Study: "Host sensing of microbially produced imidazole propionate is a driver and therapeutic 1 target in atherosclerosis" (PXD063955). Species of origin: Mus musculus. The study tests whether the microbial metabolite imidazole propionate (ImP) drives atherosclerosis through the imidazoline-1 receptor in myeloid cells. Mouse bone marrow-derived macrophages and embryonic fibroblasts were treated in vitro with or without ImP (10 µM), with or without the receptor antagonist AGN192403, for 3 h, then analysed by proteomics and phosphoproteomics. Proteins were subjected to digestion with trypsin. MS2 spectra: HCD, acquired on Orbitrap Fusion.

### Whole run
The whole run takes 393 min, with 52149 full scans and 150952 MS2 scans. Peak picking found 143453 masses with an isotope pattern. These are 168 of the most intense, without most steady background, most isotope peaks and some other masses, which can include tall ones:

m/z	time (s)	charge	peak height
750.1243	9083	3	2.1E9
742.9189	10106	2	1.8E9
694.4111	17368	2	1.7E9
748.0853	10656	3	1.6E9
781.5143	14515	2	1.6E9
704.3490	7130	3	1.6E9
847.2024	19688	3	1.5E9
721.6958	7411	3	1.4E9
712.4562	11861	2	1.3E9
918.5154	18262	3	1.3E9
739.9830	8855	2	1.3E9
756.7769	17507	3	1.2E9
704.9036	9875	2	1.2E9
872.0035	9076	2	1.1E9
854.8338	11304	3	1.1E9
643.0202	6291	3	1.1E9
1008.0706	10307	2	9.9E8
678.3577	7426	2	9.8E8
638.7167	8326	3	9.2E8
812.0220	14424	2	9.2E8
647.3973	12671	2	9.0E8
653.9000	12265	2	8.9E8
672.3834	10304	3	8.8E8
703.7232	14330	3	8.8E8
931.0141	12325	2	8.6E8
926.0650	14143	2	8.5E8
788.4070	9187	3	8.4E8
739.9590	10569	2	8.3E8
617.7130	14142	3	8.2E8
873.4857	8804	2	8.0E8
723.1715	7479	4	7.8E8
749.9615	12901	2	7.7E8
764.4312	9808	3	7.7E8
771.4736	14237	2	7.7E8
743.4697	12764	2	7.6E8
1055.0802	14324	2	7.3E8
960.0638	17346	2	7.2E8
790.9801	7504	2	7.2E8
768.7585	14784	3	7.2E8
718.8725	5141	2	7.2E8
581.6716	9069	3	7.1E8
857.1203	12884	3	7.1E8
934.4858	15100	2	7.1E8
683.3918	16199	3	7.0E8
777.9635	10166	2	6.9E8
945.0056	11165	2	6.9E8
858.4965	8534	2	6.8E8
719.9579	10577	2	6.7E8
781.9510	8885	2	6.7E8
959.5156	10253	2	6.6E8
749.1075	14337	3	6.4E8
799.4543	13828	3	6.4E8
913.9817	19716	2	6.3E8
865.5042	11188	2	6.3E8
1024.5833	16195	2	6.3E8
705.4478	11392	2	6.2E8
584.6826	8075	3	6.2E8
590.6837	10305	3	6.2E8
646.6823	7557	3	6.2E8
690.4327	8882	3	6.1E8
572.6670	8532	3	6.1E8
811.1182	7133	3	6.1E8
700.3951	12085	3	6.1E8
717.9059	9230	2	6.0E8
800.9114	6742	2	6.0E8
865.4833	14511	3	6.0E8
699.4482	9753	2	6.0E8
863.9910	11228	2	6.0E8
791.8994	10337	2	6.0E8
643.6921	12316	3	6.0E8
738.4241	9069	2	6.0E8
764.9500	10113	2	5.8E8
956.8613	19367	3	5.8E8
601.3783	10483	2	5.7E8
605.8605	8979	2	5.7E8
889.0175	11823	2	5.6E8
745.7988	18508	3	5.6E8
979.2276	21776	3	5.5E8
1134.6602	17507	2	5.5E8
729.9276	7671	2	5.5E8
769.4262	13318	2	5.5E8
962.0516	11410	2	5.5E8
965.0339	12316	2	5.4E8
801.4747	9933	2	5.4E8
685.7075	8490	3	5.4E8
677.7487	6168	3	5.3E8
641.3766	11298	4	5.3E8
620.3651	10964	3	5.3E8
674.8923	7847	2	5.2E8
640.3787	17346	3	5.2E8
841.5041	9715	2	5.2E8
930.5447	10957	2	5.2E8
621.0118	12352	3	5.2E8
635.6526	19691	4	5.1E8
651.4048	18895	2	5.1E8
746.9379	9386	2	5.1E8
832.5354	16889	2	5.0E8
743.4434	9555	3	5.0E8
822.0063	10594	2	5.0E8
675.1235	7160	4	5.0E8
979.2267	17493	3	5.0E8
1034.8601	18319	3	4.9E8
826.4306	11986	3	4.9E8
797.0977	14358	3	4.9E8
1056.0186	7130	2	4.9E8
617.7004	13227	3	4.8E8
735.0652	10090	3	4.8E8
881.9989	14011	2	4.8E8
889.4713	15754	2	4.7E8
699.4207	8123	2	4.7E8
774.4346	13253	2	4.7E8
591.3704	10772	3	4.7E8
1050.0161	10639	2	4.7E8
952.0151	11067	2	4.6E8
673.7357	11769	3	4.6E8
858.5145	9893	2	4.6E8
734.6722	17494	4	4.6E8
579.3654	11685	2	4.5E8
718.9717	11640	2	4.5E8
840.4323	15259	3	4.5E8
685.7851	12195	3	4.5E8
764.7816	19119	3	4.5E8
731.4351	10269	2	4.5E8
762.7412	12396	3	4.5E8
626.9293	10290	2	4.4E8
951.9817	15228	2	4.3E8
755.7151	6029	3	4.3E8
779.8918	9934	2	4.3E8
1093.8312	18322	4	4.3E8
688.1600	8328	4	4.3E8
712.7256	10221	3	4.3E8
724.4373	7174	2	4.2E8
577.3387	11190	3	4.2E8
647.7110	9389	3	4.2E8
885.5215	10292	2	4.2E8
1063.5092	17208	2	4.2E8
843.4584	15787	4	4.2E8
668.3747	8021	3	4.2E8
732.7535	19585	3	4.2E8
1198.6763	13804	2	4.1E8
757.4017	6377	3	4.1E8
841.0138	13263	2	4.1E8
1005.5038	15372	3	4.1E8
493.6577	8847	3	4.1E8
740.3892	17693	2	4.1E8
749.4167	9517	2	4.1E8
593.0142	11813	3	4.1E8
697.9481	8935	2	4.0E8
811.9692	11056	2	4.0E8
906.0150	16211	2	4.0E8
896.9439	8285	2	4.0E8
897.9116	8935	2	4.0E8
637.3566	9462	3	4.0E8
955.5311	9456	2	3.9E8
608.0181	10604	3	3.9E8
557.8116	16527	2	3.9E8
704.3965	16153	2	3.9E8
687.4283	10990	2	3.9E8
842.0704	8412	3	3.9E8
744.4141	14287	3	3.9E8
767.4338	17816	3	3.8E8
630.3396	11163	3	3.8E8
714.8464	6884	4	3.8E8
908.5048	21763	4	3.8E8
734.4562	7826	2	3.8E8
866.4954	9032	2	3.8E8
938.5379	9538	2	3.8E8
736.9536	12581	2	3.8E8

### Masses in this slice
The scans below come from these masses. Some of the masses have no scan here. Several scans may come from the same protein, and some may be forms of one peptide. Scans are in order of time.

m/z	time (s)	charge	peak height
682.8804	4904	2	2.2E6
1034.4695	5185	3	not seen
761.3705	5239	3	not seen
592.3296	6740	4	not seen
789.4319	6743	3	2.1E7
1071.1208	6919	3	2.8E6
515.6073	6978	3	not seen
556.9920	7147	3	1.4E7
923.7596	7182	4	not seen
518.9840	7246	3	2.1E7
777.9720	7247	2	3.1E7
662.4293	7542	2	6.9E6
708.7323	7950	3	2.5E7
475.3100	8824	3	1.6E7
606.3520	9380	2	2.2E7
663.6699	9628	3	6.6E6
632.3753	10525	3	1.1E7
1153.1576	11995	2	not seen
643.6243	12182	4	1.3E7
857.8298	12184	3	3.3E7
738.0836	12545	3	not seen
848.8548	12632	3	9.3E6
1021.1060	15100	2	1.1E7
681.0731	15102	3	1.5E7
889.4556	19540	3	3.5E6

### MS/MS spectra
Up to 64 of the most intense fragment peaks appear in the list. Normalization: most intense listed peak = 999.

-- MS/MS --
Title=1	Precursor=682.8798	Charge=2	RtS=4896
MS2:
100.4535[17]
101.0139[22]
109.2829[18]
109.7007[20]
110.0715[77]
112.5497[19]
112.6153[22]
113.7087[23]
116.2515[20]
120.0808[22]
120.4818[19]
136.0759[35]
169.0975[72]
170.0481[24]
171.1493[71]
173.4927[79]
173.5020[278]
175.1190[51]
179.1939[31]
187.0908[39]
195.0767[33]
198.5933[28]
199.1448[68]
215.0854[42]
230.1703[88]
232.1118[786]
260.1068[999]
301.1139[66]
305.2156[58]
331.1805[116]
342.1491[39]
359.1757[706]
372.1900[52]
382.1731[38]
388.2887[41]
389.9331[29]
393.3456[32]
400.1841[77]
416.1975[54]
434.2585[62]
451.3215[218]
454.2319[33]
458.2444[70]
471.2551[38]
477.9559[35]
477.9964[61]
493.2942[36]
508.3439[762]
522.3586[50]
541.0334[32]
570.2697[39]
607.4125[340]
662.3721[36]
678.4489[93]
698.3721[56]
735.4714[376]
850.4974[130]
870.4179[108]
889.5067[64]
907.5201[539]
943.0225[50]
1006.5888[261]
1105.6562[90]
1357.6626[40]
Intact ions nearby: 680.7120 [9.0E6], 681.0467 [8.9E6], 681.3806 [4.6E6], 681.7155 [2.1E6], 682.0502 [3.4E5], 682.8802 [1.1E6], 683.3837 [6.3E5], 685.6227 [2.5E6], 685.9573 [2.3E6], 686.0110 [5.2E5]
Likeliest peptide: C(+57.02)VVVGDGAVGK(+304.21) [confident]
What each peak is: 451.3215 y1; 508.3439 y2; 607.4125 y3; 678.4489 y4; 735.4714 y5; 850.4974 y6; 907.5201 y7; 1006.5888 y8; 1105.6562 y9; 260.1068 b2; 359.1757 b3; 458.2444 b4; 889.5067 y7-H2O; 232.1118 a2; 331.1805 a3; 171.1493 int VV-CO; 199.1448 int VV; 301.1139 int GDGA; 305.2156 intact tag

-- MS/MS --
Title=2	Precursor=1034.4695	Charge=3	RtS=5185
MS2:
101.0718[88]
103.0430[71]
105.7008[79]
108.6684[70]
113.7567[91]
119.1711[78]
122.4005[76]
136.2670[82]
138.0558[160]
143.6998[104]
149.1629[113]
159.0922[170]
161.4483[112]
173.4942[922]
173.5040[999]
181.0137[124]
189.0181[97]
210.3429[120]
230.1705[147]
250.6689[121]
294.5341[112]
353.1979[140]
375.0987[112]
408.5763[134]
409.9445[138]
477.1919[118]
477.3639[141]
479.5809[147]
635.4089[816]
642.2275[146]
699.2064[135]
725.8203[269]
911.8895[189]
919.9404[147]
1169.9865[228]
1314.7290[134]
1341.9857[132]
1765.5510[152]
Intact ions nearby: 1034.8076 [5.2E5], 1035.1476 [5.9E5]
Likeliest peptide: (+304.21)-REDEDEENEWGEEEEEQPSK(+304.21) [fairly confident]
What each peak is: 635.4089 y3; 353.1979 b3(2+); 725.8203 b9(2+); 911.8895 b12(2+); 1169.9865 b16(2+); 101.0718 imm(Q); 159.0922 imm(W)

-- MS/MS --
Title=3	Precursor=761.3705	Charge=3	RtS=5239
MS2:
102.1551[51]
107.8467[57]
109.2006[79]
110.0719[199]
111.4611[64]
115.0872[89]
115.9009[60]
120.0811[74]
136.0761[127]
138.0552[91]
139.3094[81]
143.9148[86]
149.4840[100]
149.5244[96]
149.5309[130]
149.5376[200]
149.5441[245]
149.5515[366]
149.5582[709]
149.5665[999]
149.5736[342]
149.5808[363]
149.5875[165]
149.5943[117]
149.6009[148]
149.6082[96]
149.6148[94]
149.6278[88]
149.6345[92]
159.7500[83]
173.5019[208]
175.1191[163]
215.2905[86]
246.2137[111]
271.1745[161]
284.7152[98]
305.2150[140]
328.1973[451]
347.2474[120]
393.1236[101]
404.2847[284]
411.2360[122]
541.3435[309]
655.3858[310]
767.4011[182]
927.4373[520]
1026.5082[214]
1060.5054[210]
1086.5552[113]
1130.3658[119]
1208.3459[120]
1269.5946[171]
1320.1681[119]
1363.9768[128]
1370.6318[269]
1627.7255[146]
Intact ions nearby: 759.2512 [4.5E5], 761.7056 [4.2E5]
Likeliest peptide: (+304.21)-VHNPC(+57.02)TENVC(+57.02)YSVGVSR [confident]
What each peak is: 175.1191 y1; 767.4011 y7; 927.4373 y8; 1026.5082 y9; 1269.5946 y11; 1370.6318 y12; 1627.7255 y14; 404.2847 b1; 541.3435 b2; 271.1745 b2(2+); 655.3858 b3; 328.1973 b3(2+); 110.0719 imm(H); 136.0761 imm(Y); 305.2150 intact tag

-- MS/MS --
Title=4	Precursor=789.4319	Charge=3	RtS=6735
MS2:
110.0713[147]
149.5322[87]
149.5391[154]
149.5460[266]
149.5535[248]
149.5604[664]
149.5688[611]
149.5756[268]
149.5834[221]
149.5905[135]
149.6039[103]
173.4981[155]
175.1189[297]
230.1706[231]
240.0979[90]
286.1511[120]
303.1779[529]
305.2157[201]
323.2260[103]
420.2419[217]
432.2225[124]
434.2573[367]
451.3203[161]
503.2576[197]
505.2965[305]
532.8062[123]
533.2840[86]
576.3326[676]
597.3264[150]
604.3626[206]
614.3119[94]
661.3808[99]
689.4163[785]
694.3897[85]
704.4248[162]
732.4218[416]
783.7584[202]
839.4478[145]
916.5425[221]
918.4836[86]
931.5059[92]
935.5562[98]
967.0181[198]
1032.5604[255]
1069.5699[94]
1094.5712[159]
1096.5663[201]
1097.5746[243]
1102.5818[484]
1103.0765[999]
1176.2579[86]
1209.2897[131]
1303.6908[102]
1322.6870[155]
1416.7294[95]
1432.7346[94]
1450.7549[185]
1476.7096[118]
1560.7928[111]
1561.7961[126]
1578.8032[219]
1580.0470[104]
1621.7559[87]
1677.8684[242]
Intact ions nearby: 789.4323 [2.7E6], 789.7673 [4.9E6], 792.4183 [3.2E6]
Likeliest peptide: (+304.21)-EAALVQQEEEK(+304.21)AEQR [confident]
What each peak is: 175.1189 y1; 303.1779 y2; 432.2225 y3; 503.2576 y4; 935.5562 y5; 532.8062 y6(2+); 597.3264 y7(2+); 1322.6870 y8; 1450.7549 y9; 1578.8032 y10; 1677.8684 y11; 839.4478 y11(2+); 931.5059 y13(2+); 967.0181 y14(2+); 434.2573 b1; 505.2965 b2; 576.3326 b3; 689.4163 b4; 916.5425 b6; 1032.5604 b13(2+); 286.1511 y2-NH3; 1432.7346 y9-H2O; 1560.7928 y10-H2O; 783.7584 prec-NH3(3+); 305.2157 intact tag; 1561.7961 y10-H2O isotope

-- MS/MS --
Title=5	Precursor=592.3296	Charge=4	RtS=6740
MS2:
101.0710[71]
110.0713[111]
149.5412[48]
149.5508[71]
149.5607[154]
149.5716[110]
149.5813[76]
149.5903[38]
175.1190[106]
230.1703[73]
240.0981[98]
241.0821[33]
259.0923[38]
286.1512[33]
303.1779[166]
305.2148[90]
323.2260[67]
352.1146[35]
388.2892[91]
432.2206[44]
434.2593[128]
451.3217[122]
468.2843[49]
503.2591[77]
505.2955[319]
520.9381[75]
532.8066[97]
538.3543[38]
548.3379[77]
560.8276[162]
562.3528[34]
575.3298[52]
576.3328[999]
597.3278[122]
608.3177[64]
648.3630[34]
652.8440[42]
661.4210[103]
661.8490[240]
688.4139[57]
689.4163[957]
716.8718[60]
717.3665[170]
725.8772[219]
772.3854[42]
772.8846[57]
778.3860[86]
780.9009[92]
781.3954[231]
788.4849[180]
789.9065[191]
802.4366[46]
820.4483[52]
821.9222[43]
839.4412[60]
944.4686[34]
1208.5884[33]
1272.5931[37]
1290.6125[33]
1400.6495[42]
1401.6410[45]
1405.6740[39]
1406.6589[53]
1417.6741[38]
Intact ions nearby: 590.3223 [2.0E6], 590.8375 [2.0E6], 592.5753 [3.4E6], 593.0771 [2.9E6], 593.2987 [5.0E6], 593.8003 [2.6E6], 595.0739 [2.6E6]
The same neutral mass as scan 4, in a different charge state and at about the same time. Shared peaks include scan 4's b4, y1, y2, y3, y4, y6(2+), y7(2+) and y11(2+).
Likeliest peptide: (+304.21)-EAALVQQEEEK(+304.21)AEQR [fairly confident]
What each peak is: 175.1190 y1; 303.1779 y2; 432.2206 y3; 503.2591 y4; 468.2843 y5(2+); 532.8066 y6(2+); 597.3278 y7(2+); 661.8490 y8(2+); 725.8772 y9(2+); 789.9065 y10(2+); 839.4412 y11(2+); 434.2593 b1; 505.2955 b2; 576.3328 b3; 689.4163 b4; 788.4849 b5; 286.1512 y2-NH3; 652.8440 y8-H2O(2+); 716.8718 y9-H2O(2+); 717.3665 y9-NH3(2+); 780.9009 y10-H2O(2+); 781.3954 y10-NH3(2+); 548.3379 a3; 661.4210 a4; 241.0821 int EE-H2O; 259.0923 int EE; 562.3528 int EK(+304.21); 101.0710 imm(Q); 305.2148 intact tag

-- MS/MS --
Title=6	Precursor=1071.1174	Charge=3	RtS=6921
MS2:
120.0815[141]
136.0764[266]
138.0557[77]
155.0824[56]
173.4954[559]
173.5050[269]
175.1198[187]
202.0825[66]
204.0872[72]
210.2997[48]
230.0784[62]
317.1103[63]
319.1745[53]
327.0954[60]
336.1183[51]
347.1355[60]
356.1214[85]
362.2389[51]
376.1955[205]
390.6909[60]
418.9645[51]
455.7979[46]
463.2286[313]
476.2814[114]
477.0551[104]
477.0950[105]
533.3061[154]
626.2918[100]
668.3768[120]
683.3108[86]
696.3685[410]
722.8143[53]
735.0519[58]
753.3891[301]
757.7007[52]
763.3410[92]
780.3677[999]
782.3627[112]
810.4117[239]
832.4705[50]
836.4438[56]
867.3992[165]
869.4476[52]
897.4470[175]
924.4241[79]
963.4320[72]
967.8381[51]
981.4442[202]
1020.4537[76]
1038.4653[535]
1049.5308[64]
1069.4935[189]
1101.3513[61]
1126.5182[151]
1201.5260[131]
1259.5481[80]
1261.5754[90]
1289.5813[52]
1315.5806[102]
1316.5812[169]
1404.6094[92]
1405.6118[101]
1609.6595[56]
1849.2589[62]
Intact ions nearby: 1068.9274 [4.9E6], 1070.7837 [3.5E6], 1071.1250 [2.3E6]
Likeliest peptide: not identified

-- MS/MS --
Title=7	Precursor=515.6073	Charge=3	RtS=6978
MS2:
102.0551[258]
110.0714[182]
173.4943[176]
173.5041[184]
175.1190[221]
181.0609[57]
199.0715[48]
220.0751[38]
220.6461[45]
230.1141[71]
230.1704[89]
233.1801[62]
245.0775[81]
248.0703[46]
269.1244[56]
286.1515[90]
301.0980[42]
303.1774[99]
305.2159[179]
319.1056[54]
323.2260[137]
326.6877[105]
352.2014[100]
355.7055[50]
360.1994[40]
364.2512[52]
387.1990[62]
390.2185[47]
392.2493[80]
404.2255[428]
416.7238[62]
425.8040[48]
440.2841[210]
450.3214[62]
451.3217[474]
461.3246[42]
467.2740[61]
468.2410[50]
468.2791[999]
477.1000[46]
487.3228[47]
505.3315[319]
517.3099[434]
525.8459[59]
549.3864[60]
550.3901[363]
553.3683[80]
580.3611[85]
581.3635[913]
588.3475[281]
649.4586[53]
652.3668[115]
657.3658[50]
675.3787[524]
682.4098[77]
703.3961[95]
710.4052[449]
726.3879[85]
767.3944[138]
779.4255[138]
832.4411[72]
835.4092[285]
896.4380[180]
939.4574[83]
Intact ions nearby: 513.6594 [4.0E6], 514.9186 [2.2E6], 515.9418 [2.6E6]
Likeliest peptide: (+304.21)-YLEC(+57.02)SALTQR [confident]
What each peak is: 175.1190 y1; 303.1774 y2; 404.2255 y3; 517.3099 y4; 588.3475 y5; 675.3787 y6; 835.4092 y7; 468.2791 b1; 581.3635 b2; 710.4052 b3; 286.1515 y2-NH3; 387.1990 y3-NH3; 657.3658 y6-H2O; 939.4574 b5-H2O; 440.2841 a1; 553.3683 a2; 682.4098 a3; 220.0751 int C(+57.02)S-CO; 230.1141 int TQ; 248.0703 int C(+57.02)S; 301.0980 int C(+57.02)SA-H2O; 319.1056 int C(+57.02)SA; 102.0551 imm(E); 305.2159 intact tag
Probably mixed in: (+304.21)-SLM(+15.99)DEVVK(+304.21) (3+, m/z 515.63): 451.3217 y1; 505.3315 b2; 550.3901 y2; 649.4586 y3; 652.3668 b3; 767.3944 b4; 896.4380 b5

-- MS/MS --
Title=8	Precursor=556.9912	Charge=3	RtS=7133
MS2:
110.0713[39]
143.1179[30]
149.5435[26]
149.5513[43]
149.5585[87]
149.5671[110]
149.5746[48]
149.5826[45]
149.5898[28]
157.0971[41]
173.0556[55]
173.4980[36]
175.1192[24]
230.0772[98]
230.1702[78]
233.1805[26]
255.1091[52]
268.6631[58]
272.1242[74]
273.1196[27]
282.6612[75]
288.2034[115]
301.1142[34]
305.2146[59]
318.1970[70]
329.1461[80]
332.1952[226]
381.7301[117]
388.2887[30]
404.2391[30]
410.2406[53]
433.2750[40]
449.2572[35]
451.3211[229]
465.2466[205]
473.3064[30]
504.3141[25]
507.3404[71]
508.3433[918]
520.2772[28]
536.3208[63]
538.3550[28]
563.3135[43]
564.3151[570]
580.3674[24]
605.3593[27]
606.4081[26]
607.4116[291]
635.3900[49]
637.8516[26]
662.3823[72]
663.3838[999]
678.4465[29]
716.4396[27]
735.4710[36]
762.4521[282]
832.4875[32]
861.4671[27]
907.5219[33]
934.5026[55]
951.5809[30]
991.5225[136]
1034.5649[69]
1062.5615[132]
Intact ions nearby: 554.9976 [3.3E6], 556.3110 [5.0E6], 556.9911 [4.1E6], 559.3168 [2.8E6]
Relative to scan 1, the neutral mass is about 304.21 Da heavier. Shared peaks include that scan's y1, y2, y3, y4, y5 and y7. Moved by the same mass: scan 1's b2 to 564.3151, b3 to 663.3838, b4 to 762.4521.
Likeliest peptide: (+304.21)-C(+57.02)VVVGDGAVGK(+304.21) [confident]
What each peak is: 451.3211 y1; 508.3433 y2; 607.4116 y3; 678.4465 y4; 735.4710 y5; 907.5219 y7; 465.2466 b1; 564.3151 b2; 663.3838 b3; 762.4521 b4; 934.5026 b6; 991.5225 b7; 1062.5615 b8; 832.4875 y6-H2O; 536.3208 a2; 635.3900 a3; 1034.5649 a8; 157.0971 int VG; 173.0556 int GD; 230.0772 int GDG; 272.1242 int VGD; 301.1142 int GDGA; 329.1461 int VGDG; 305.2146 intact tag

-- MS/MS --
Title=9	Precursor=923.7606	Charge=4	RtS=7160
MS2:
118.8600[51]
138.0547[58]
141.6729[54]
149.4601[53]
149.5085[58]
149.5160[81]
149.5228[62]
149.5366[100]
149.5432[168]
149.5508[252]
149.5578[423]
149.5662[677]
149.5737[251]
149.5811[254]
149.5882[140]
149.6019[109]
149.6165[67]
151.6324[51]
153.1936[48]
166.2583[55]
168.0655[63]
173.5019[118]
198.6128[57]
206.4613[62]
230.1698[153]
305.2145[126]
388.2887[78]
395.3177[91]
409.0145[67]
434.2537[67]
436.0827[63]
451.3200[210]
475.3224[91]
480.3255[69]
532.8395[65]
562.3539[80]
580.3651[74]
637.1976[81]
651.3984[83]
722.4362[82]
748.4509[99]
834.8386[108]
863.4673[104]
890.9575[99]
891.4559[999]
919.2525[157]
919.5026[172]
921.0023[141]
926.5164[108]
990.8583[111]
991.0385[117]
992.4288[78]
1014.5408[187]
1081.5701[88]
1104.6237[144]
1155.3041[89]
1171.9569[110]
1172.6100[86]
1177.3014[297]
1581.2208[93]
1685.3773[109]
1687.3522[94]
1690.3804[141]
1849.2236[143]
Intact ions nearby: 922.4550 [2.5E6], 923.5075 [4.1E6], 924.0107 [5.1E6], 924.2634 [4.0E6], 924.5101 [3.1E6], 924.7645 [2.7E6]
Likeliest peptide: (+304.21)-AVSVSIQDK(+304.21)EGEEGAGNK(+304.21)EEAAEK(+304.21) [fairly confident]
What each peak is: 451.3200 y1; 580.3651 y2; 651.3984 y3; 722.4362 y4; 921.0023 y12(2+); 863.4673 y16(3+); 475.3224 b2; 562.3539 b3; 748.4509 b5; 1104.6237 b8; 926.5164 b12(2+); 991.0385 b13(2+); 990.8583 b20(3+); 1014.5408 b21(3+); 919.2525 prec-H2O(4+); 919.5026 prec-NH3(4+); 305.2145 intact tag

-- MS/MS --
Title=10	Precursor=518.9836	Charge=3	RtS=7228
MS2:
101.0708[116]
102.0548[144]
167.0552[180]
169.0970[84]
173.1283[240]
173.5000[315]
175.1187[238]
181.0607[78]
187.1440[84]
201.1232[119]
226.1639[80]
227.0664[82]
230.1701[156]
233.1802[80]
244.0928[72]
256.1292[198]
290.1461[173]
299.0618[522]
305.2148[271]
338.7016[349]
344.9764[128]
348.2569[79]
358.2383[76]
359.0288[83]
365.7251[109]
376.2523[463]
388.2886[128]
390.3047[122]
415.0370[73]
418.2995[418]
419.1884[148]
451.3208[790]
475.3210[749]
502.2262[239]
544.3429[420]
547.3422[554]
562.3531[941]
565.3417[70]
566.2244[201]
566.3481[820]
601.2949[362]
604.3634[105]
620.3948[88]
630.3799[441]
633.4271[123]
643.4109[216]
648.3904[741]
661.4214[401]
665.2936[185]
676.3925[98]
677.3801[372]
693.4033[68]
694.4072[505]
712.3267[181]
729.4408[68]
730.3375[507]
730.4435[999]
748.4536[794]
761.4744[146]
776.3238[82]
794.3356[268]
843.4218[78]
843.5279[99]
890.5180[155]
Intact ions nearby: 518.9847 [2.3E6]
Compared with scan 9, this peptide measures about 2137.08 Da lighter. Recurring here: that scan's b2, b3, b5 and y1.
Likeliest peptide: (+304.21)-AVSVSIQDK(+304.21) [confident]
What each peak is: 451.3208 y1; 226.1639 y1(2+); 566.3481 y2; 694.4072 y3; 376.2523 b1; 475.3210 b2; 562.3531 b3; 661.4214 b4; 748.4536 b5; 676.3925 y3-H2O; 677.3801 y3-NH3; 338.7016 y3-H2O(2+); 544.3429 b3-H2O; 643.4109 b4-H2O; 730.4435 b5-H2O; 843.5279 b6-H2O; 348.2569 a1; 633.4271 a4; 173.1283 int SI-CO; 201.1232 int SI; 244.0928 int QD; 101.0708 imm(Q); 305.2148 intact tag

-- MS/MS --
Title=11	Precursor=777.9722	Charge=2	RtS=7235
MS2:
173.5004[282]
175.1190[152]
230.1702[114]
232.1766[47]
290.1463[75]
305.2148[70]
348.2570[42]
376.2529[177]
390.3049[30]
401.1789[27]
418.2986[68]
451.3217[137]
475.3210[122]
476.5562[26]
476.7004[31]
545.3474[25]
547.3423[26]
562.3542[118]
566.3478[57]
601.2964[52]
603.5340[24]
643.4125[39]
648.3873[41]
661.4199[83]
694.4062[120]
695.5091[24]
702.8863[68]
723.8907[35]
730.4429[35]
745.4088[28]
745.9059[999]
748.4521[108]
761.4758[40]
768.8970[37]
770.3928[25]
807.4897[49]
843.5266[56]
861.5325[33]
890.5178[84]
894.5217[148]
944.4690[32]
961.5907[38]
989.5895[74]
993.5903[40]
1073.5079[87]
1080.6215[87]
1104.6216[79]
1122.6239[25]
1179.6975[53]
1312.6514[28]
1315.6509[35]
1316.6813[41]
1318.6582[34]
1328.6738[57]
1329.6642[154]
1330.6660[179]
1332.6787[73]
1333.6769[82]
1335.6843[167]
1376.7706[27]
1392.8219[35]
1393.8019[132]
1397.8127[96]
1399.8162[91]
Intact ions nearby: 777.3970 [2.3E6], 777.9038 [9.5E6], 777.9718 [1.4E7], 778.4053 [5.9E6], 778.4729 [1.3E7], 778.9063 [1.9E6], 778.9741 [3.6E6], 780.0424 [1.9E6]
The same neutral mass as scan 10, in a different charge state and at about the same time. Shared peaks include scan 10's b1, b2, b3, b4, b5, y1, y2 and y3.
Likeliest peptide: (+304.21)-AVSVSIQDK(+304.21) [confident]
What each peak is: 451.3217 y1; 566.3478 y2; 694.4062 y3; 807.4897 y4; 894.5217 y5; 993.5903 y6; 1080.6215 y7; 1179.6975 y8; 376.2529 b1; 475.3210 b2; 562.3542 b3; 661.4199 b4; 748.4521 b5; 861.5325 b6; 989.5895 b7; 1104.6216 b8; 643.4125 b4-H2O; 730.4429 b5-H2O; 843.5266 b6-H2O; 348.2570 a1; 305.2148 intact tag

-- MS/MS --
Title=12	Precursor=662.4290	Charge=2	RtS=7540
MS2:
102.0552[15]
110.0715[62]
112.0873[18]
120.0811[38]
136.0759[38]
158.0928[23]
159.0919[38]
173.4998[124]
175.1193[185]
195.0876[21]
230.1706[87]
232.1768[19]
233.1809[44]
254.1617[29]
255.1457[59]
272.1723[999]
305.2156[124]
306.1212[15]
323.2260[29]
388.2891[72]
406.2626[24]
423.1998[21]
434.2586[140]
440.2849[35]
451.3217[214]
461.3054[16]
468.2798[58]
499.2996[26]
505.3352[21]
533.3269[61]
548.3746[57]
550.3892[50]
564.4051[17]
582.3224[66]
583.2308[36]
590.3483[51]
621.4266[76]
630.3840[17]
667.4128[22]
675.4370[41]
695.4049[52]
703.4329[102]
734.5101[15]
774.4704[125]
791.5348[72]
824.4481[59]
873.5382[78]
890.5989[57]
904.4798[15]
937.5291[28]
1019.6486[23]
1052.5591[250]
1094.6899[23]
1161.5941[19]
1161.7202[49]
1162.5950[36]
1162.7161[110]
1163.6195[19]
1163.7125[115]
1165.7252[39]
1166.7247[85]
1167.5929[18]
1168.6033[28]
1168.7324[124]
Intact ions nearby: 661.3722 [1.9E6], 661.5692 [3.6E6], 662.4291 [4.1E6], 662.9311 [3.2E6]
Likeliest peptide: (+304.21)-EVGLAVK(+304.21) [confident]
What each peak is: 451.3217 y1; 550.3892 y2; 621.4266 y3; 734.5101 y4; 791.5348 y5; 890.5989 y6; 434.2586 b1; 533.3269 b2; 590.3483 b3; 703.4329 b4; 774.4704 b5; 873.5382 b6; 406.2626 a1; 505.3352 a2; 675.4370 a4; 102.0552 imm(E); 305.2156 intact tag
Probably mixed in: (+304.21)-YNIELDPR (2+, m/z 662.37): 175.1193 y1; 272.1723 y2; 582.3224 b2; 695.4049 b3; 824.4481 b4; 937.5291 b5; 1052.5591 b6

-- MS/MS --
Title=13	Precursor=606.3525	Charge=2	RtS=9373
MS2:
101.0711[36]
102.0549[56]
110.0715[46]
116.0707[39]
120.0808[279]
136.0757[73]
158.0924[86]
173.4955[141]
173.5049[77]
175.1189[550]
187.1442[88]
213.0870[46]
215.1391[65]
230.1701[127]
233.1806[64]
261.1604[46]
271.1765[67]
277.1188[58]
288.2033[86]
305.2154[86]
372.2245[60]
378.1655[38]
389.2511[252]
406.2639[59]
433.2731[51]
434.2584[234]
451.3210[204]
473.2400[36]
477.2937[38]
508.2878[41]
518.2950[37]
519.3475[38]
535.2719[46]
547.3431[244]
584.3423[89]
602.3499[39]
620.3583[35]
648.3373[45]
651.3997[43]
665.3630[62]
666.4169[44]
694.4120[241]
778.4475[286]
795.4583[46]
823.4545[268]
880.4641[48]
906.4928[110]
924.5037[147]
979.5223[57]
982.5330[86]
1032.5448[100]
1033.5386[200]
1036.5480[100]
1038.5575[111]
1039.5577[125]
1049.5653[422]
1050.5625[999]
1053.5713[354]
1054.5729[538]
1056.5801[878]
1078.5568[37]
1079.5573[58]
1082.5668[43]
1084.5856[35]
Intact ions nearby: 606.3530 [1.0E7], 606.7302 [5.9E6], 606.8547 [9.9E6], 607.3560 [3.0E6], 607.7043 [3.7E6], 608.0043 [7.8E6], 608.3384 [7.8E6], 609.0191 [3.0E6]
Likeliest peptide: (+304.21)-EIFETLR [confident]
What each peak is: 175.1189 y1; 288.2033 y2; 389.2511 y3; 518.2950 y4; 665.3630 y5; 778.4475 y6; 434.2584 b1; 547.3431 b2; 694.4120 b3; 823.4545 b4; 924.5037 b5; 158.0924 y1-NH3; 271.1765 y2-NH3; 372.2245 y3-NH3; 648.3373 y5-NH3; 906.4928 b5-H2O; 406.2639 a1; 519.3475 a2; 666.4169 a3; 795.4583 a4; 378.1655 int FET; 102.0549 imm(E); 120.0808 imm(F); 305.2154 intact tag

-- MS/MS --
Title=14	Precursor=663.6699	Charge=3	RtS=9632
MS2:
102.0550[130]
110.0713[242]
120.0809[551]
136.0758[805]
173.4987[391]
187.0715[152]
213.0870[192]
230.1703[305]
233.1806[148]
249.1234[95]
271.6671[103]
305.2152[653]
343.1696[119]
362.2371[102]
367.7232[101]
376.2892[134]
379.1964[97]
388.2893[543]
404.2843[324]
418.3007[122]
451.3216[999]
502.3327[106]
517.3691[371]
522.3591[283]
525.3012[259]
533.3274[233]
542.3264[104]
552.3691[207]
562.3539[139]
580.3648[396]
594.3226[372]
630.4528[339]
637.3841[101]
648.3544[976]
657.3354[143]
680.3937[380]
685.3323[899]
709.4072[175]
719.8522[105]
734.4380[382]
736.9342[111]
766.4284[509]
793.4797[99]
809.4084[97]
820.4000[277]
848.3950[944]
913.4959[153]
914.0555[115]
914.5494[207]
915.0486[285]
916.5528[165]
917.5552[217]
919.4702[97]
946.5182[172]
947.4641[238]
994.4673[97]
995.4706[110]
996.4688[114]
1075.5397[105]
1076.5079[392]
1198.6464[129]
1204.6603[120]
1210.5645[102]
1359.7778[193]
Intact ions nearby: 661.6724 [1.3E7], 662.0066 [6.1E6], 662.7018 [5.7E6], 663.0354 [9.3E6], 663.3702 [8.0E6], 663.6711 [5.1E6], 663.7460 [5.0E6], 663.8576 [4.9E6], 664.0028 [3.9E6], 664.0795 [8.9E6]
Likeliest peptide: (+304.21)-GYC(+57.02)YVEFGEEK(+304.21) [confident]
What each peak is: 451.3216 y1; 580.3648 y2; 709.4072 y3; 766.4284 y4; 913.4959 y5; 362.2371 b1; 525.3012 b2; 685.3323 b3; 848.3950 b4; 947.4641 b5; 1076.5079 b6; 562.3539 y2-H2O; 657.3354 a3; 820.4000 a4; 919.4702 a5; 102.0550 imm(E); 120.0809 imm(F); 136.0758 imm(Y); 305.2152 intact tag

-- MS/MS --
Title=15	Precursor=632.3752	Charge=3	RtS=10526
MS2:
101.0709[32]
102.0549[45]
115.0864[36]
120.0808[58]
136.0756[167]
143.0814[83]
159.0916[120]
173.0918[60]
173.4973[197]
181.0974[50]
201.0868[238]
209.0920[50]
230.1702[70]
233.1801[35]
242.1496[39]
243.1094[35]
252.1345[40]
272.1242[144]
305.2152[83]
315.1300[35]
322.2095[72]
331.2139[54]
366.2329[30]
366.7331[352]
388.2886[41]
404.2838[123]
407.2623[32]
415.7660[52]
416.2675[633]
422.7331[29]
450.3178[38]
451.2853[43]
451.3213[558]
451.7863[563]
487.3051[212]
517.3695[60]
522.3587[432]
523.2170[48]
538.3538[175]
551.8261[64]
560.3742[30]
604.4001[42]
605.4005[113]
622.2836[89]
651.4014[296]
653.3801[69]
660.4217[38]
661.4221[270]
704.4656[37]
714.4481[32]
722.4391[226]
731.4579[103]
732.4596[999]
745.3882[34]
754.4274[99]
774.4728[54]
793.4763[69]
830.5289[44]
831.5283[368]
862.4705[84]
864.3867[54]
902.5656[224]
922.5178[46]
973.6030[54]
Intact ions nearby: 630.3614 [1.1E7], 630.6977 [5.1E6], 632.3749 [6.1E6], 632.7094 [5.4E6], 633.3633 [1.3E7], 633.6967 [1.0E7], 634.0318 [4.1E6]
Likeliest peptide: (+304.21)-VLSGAVAAEAAEAK(+304.21) [confident]
What each peak is: 451.3213 y1; 522.3587 y2; 651.4014 y3; 722.4391 y4; 793.4763 y5; 922.5178 y6; 404.2838 b1; 517.3695 b2; 604.4001 b3; 661.4221 b4; 732.4596 b5; 831.5283 b6; 902.5656 b7; 973.6030 b8; 714.4481 b5-H2O; 704.4656 a5; 115.0864 int AA-CO; 143.0814 int AA; 173.0918 int AE-CO; 201.0868 int AE; 242.1496 int AVA; 272.1242 int AAE; 102.0549 imm(E); 305.2152 intact tag

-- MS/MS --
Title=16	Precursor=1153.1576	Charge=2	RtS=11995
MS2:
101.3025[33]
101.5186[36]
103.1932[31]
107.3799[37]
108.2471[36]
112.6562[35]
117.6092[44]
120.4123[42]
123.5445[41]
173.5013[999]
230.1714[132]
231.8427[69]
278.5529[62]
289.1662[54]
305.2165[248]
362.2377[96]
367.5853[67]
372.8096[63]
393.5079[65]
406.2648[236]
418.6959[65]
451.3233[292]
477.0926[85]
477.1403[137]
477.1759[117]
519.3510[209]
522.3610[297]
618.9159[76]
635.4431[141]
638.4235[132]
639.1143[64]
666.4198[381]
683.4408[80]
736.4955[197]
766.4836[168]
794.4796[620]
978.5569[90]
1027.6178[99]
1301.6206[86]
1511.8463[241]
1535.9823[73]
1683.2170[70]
Likeliest peptide: (+304.21)-TLFQPQTGTYQTLAK(+304.21) [confident]
What each peak is: 451.3233 y1; 522.3610 y2; 635.4431 y3; 736.4955 y4; 1027.6178 y6; 1511.8463 y11; 406.2648 b1; 519.3510 b2; 666.4198 b3; 794.4796 b4; 638.4235 a3; 766.4836 a4; 305.2165 intact tag

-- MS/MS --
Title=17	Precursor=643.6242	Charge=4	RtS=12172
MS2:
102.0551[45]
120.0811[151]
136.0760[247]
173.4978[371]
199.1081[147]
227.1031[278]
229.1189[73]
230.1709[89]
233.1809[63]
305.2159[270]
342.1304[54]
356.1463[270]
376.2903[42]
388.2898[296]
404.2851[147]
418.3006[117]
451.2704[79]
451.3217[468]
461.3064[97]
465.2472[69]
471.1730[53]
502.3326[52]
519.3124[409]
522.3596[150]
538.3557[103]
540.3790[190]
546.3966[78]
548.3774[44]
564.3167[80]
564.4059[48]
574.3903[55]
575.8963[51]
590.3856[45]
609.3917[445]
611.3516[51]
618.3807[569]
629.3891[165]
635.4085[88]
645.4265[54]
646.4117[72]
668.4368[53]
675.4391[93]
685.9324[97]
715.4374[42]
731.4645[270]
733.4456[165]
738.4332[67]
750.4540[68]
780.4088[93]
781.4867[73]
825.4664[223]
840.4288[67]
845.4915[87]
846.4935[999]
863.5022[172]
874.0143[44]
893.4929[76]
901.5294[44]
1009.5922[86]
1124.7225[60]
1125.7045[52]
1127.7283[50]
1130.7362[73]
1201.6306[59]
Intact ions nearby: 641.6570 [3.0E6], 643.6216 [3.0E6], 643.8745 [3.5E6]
Likeliest peptide: (+304.21)-VDVLDPEELK(+304.21)SESAK(+304.21) [confident]
What each peak is: 451.3217 y1; 522.3596 y2; 609.3917 y3; 738.4332 y4; 825.4664 y5; 629.3891 y6(2+); 685.9324 y7(2+); 750.4540 y8(2+); 863.5022 y10(2+); 404.2851 b1; 519.3124 b2; 618.3807 b3; 731.4645 b4; 846.4935 b5; 1201.6306 b8; 874.0143 b10(2+); 376.2903 a1; 590.3856 a3; 199.1081 int PE-CO; 227.1031 int PE; 229.1189 int LD; 342.1304 int DPE; 356.1463 int PEE; 471.1730 int DPEE; 546.3966 int LK(+304.21); 675.4391 int ELK(+304.21); 901.5294 int PEELK(+304.21); 102.0551 imm(E); 305.2159 intact tag

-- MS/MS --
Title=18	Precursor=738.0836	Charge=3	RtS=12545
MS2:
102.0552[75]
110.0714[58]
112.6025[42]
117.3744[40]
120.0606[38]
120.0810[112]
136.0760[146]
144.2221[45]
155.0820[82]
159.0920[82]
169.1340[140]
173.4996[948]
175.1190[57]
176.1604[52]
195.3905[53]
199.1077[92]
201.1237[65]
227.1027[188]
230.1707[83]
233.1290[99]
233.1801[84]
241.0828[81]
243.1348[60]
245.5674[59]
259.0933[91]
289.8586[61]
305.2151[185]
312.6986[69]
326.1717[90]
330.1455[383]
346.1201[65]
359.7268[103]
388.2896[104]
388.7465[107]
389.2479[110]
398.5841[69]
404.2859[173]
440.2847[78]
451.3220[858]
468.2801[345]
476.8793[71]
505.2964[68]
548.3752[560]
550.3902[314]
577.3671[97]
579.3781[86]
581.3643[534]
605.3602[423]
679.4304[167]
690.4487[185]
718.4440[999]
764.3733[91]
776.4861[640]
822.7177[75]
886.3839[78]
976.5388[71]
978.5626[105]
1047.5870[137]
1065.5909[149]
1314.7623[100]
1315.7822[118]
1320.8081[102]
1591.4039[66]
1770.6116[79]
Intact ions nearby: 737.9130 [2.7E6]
Likeliest peptide: (+304.21)-VSNLPYSIEEPEVK(+304.21) [confident]
What each peak is: 451.3220 y1; 550.3902 y2; 679.4304 y3; 776.4861 y4; 388.7465 y4(2+); 404.2859 b1; 605.3602 b3; 718.4440 b4; 978.5626 b6; 1065.5909 b7; 1047.5870 b7-H2O; 577.3671 a3; 690.4487 a4; 326.1717 int PEV; 102.0552 imm(E); 136.0760 imm(Y); 305.2151 intact tag

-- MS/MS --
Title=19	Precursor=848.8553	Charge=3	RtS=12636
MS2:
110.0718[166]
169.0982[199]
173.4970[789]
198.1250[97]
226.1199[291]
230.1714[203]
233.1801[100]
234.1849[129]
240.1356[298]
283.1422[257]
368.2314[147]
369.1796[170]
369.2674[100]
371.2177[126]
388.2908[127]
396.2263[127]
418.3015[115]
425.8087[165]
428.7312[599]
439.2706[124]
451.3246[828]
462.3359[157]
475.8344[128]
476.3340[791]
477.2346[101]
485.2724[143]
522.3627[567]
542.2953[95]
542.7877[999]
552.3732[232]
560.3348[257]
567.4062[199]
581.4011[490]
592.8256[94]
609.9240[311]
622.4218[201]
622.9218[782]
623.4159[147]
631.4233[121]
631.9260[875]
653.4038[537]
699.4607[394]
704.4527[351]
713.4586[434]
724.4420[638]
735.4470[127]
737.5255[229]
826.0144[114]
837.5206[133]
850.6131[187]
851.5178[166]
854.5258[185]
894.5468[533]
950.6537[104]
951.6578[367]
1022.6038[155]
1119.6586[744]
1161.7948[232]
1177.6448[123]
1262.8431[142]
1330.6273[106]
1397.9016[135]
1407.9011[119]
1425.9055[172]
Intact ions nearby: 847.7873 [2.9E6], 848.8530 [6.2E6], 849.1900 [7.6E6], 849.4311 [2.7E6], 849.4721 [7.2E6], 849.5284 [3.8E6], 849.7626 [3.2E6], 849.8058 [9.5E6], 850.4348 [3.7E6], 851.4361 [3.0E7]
Likeliest peptide: (+304.21)-K(+304.21)LTPITYPQGLAMAK(+304.21) [confident]
What each peak is: 451.3246 y1; 522.3627 y2; 653.4038 y3; 724.4420 y4; 837.5206 y5; 894.5468 y6; 1022.6038 y7; 1119.6586 y8; 560.3348 y8(2+); 737.5255 b1; 369.2674 b1(2+); 850.6131 b2; 425.8087 b2(2+); 951.6578 b3; 476.3340 b3(2+); 1161.7948 b5; 581.4011 b5(2+); 1262.8431 b6; 631.9260 b6(2+); 1425.9055 b7; 713.4586 b7(2+); 826.0144 b9(2+); 854.5258 b10(2+); 622.9218 b6-H2O(2+); 623.4159 b6-NH3(2+); 1407.9011 b7-H2O; 704.4527 b7-H2O(2+); 198.1250 int PQ-CO; 226.1199 int PQ; 283.1422 int PQG; 396.2263 int PQGL

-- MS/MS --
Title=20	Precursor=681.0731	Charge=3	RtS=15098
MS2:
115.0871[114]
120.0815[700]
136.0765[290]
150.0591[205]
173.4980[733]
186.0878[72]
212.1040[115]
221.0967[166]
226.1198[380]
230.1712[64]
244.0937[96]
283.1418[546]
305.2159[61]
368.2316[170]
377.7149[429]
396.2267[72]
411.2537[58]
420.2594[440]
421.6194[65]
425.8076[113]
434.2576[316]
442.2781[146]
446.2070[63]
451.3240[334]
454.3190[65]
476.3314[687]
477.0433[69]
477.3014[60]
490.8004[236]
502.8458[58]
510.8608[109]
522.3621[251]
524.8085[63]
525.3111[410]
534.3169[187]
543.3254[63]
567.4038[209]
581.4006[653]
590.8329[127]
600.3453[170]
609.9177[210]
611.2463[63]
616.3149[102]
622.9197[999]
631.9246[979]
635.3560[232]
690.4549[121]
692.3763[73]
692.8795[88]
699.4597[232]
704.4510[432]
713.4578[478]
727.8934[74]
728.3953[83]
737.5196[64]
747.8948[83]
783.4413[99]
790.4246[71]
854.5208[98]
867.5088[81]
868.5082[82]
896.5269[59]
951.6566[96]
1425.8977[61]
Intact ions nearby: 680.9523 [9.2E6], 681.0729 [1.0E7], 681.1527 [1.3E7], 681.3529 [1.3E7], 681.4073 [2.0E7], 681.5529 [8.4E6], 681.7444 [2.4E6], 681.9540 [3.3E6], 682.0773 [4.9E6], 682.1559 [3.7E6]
Compared with scan 19, the neutral mass is about 503.35 Da lighter. Shared peaks include that scan's b2(2+), b3, b3(2+), b5(2+), b6(2+), b7, b7(2+) and b10(2+). Moved by the same mass: scan 19's y3 to 150.0591 (y1 here), y4 to 221.0967 (y2 here), y8 to 616.3149 (y6 here).
Likeliest peptide: (+304.21)-K(+304.21)LTPITYPQGLAM [confident]
What each peak is: 150.0591 y1; 221.0967 y2; 616.3149 y6; 737.5196 b1; 425.8076 b2(2+); 951.6566 b3; 476.3314 b3(2+); 581.4006 b5(2+); 631.9246 b6(2+); 1425.8977 b7; 713.4578 b7(2+); 854.5208 b10(2+); 622.9197 b6-H2O(2+); 704.4510 b7-H2O(2+); 283.1418 int PQG; 396.2267 int PQGL; 446.2070 int YPQG; 136.0765 imm(Y); 305.2159 intact tag

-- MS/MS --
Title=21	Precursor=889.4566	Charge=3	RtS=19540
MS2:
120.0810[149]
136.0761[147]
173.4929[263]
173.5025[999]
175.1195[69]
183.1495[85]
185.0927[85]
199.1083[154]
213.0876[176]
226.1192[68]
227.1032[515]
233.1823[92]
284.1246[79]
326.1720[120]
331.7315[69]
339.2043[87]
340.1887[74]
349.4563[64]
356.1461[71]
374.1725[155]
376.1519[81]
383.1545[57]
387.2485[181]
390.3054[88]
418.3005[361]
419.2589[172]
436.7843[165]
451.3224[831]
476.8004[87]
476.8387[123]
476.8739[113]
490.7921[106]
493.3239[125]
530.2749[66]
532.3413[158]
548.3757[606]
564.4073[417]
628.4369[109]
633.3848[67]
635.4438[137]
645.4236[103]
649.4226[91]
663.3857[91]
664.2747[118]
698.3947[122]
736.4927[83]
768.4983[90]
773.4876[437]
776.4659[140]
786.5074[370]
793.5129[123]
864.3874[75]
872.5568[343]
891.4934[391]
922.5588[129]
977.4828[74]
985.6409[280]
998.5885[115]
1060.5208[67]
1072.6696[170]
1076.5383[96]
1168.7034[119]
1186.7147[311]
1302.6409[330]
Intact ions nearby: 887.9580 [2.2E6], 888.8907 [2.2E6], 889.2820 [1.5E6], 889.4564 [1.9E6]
Likeliest peptide: (+304.21)-LPIGTPDYMAPEVLTVMNEDR as its M+1 isotope [confident]
What each peak is: 175.1195 y1; 664.2747 y5; 864.3874 y7; 977.4828 y8; 1076.5383 y9; 1302.6409 y11; 418.3005 b1; 628.4369 b3; 786.5074 b5; 998.5885 b7; 768.4983 b5-H2O; 390.3054 a1; 136.0761 imm(Y)

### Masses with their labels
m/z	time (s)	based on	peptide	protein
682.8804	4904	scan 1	C(+57.02)VVVGDGAVGK(+304.21)	Rac1 (or a close relative)
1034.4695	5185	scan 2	(+304.21)-REDEDEENEWGEEEEEQPSK(+304.21)	Sart3
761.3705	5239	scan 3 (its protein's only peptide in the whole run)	(+304.21)-VHNPC(+57.02)TENVC(+57.02)YSVGVSR	Sipa1l2 (rests on one peptide)
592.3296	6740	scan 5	(+304.21)-EAALVQQEEEK(+304.21)AEQR	Sart3
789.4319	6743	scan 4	(+304.21)-EAALVQQEEEK(+304.21)AEQR	Sart3
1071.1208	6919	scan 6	unlabelled	-
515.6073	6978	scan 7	(+304.21)-YLEC(+57.02)SALTQR	Rac1 (or a close relative)
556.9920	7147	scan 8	(+304.21)-C(+57.02)VVVGDGAVGK(+304.21)	Rac1 (or a close relative)
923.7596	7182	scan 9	(+304.21)-AVSVSIQDK(+304.21)EGEEGAGNK(+304.21)EEAAEK(+304.21)	Pbdc1
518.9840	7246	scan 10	(+304.21)-AVSVSIQDK(+304.21)	Pbdc1
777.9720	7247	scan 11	(+304.21)-AVSVSIQDK(+304.21)	Pbdc1
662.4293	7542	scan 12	(+304.21)-EVGLAVK(+304.21)	Nub1
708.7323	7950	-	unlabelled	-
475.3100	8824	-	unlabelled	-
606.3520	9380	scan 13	(+304.21)-EIFETLR	Pbdc1
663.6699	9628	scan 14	(+304.21)-GYC(+57.02)YVEFGEEK(+304.21)	Sart3
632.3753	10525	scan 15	(+304.21)-VLSGAVAAEAAEAK(+304.21)	Sart3
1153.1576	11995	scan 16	(+304.21)-TLFQPQTGTYQTLAK(+304.21)	Sec24c
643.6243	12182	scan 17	(+304.21)-VDVLDPEELK(+304.21)SESAK(+304.21)	Pbdc1
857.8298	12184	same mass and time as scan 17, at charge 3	(+304.21)-VDVLDPEELK(+304.21)SESAK(+304.21)	Pbdc1
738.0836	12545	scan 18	(+304.21)-VSNLPYSIEEPEVK(+304.21)	Sart3
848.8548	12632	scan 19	(+304.21)-K(+304.21)LTPITYPQGLAMAK(+304.21)	Rac1
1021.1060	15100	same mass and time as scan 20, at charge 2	(+304.21)-K(+304.21)LTPITYPQGLAM	Rac1
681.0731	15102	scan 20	(+304.21)-K(+304.21)LTPITYPQGLAM	Rac1
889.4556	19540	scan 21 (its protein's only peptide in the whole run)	(+304.21)-LPIGTPDYMAPEVLTVMNEDR as its M+1 isotope	Cit (rests on one peptide)

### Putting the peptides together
- Scans 1, 7, 8, 19 and 20: 4 peptides of Ras-related C3 botulinum toxin substrate 1 (Rac1, P63001). These scans cover residues 6-16, 133-147 and 154-163 of its 192 residues. 2 of the peptides could also come from a close relative.
- Scans 2, 4, 5, 14, 15 and 18: 5 peptides of Spliceosome associated factor 3, U4/U6 recycling protein (Sart3, Q9JLI8). These scans cover residues 38-51, 588-602, 625-644, 708-721 and 747-757 of its 962 residues.
- Scans 9, 10, 11, 13 and 17: 4 peptides of Protein PBDC1 (Pbdc1, Q9D0B6). These scans cover residues 77-98 and 157-180 of its 198 residues.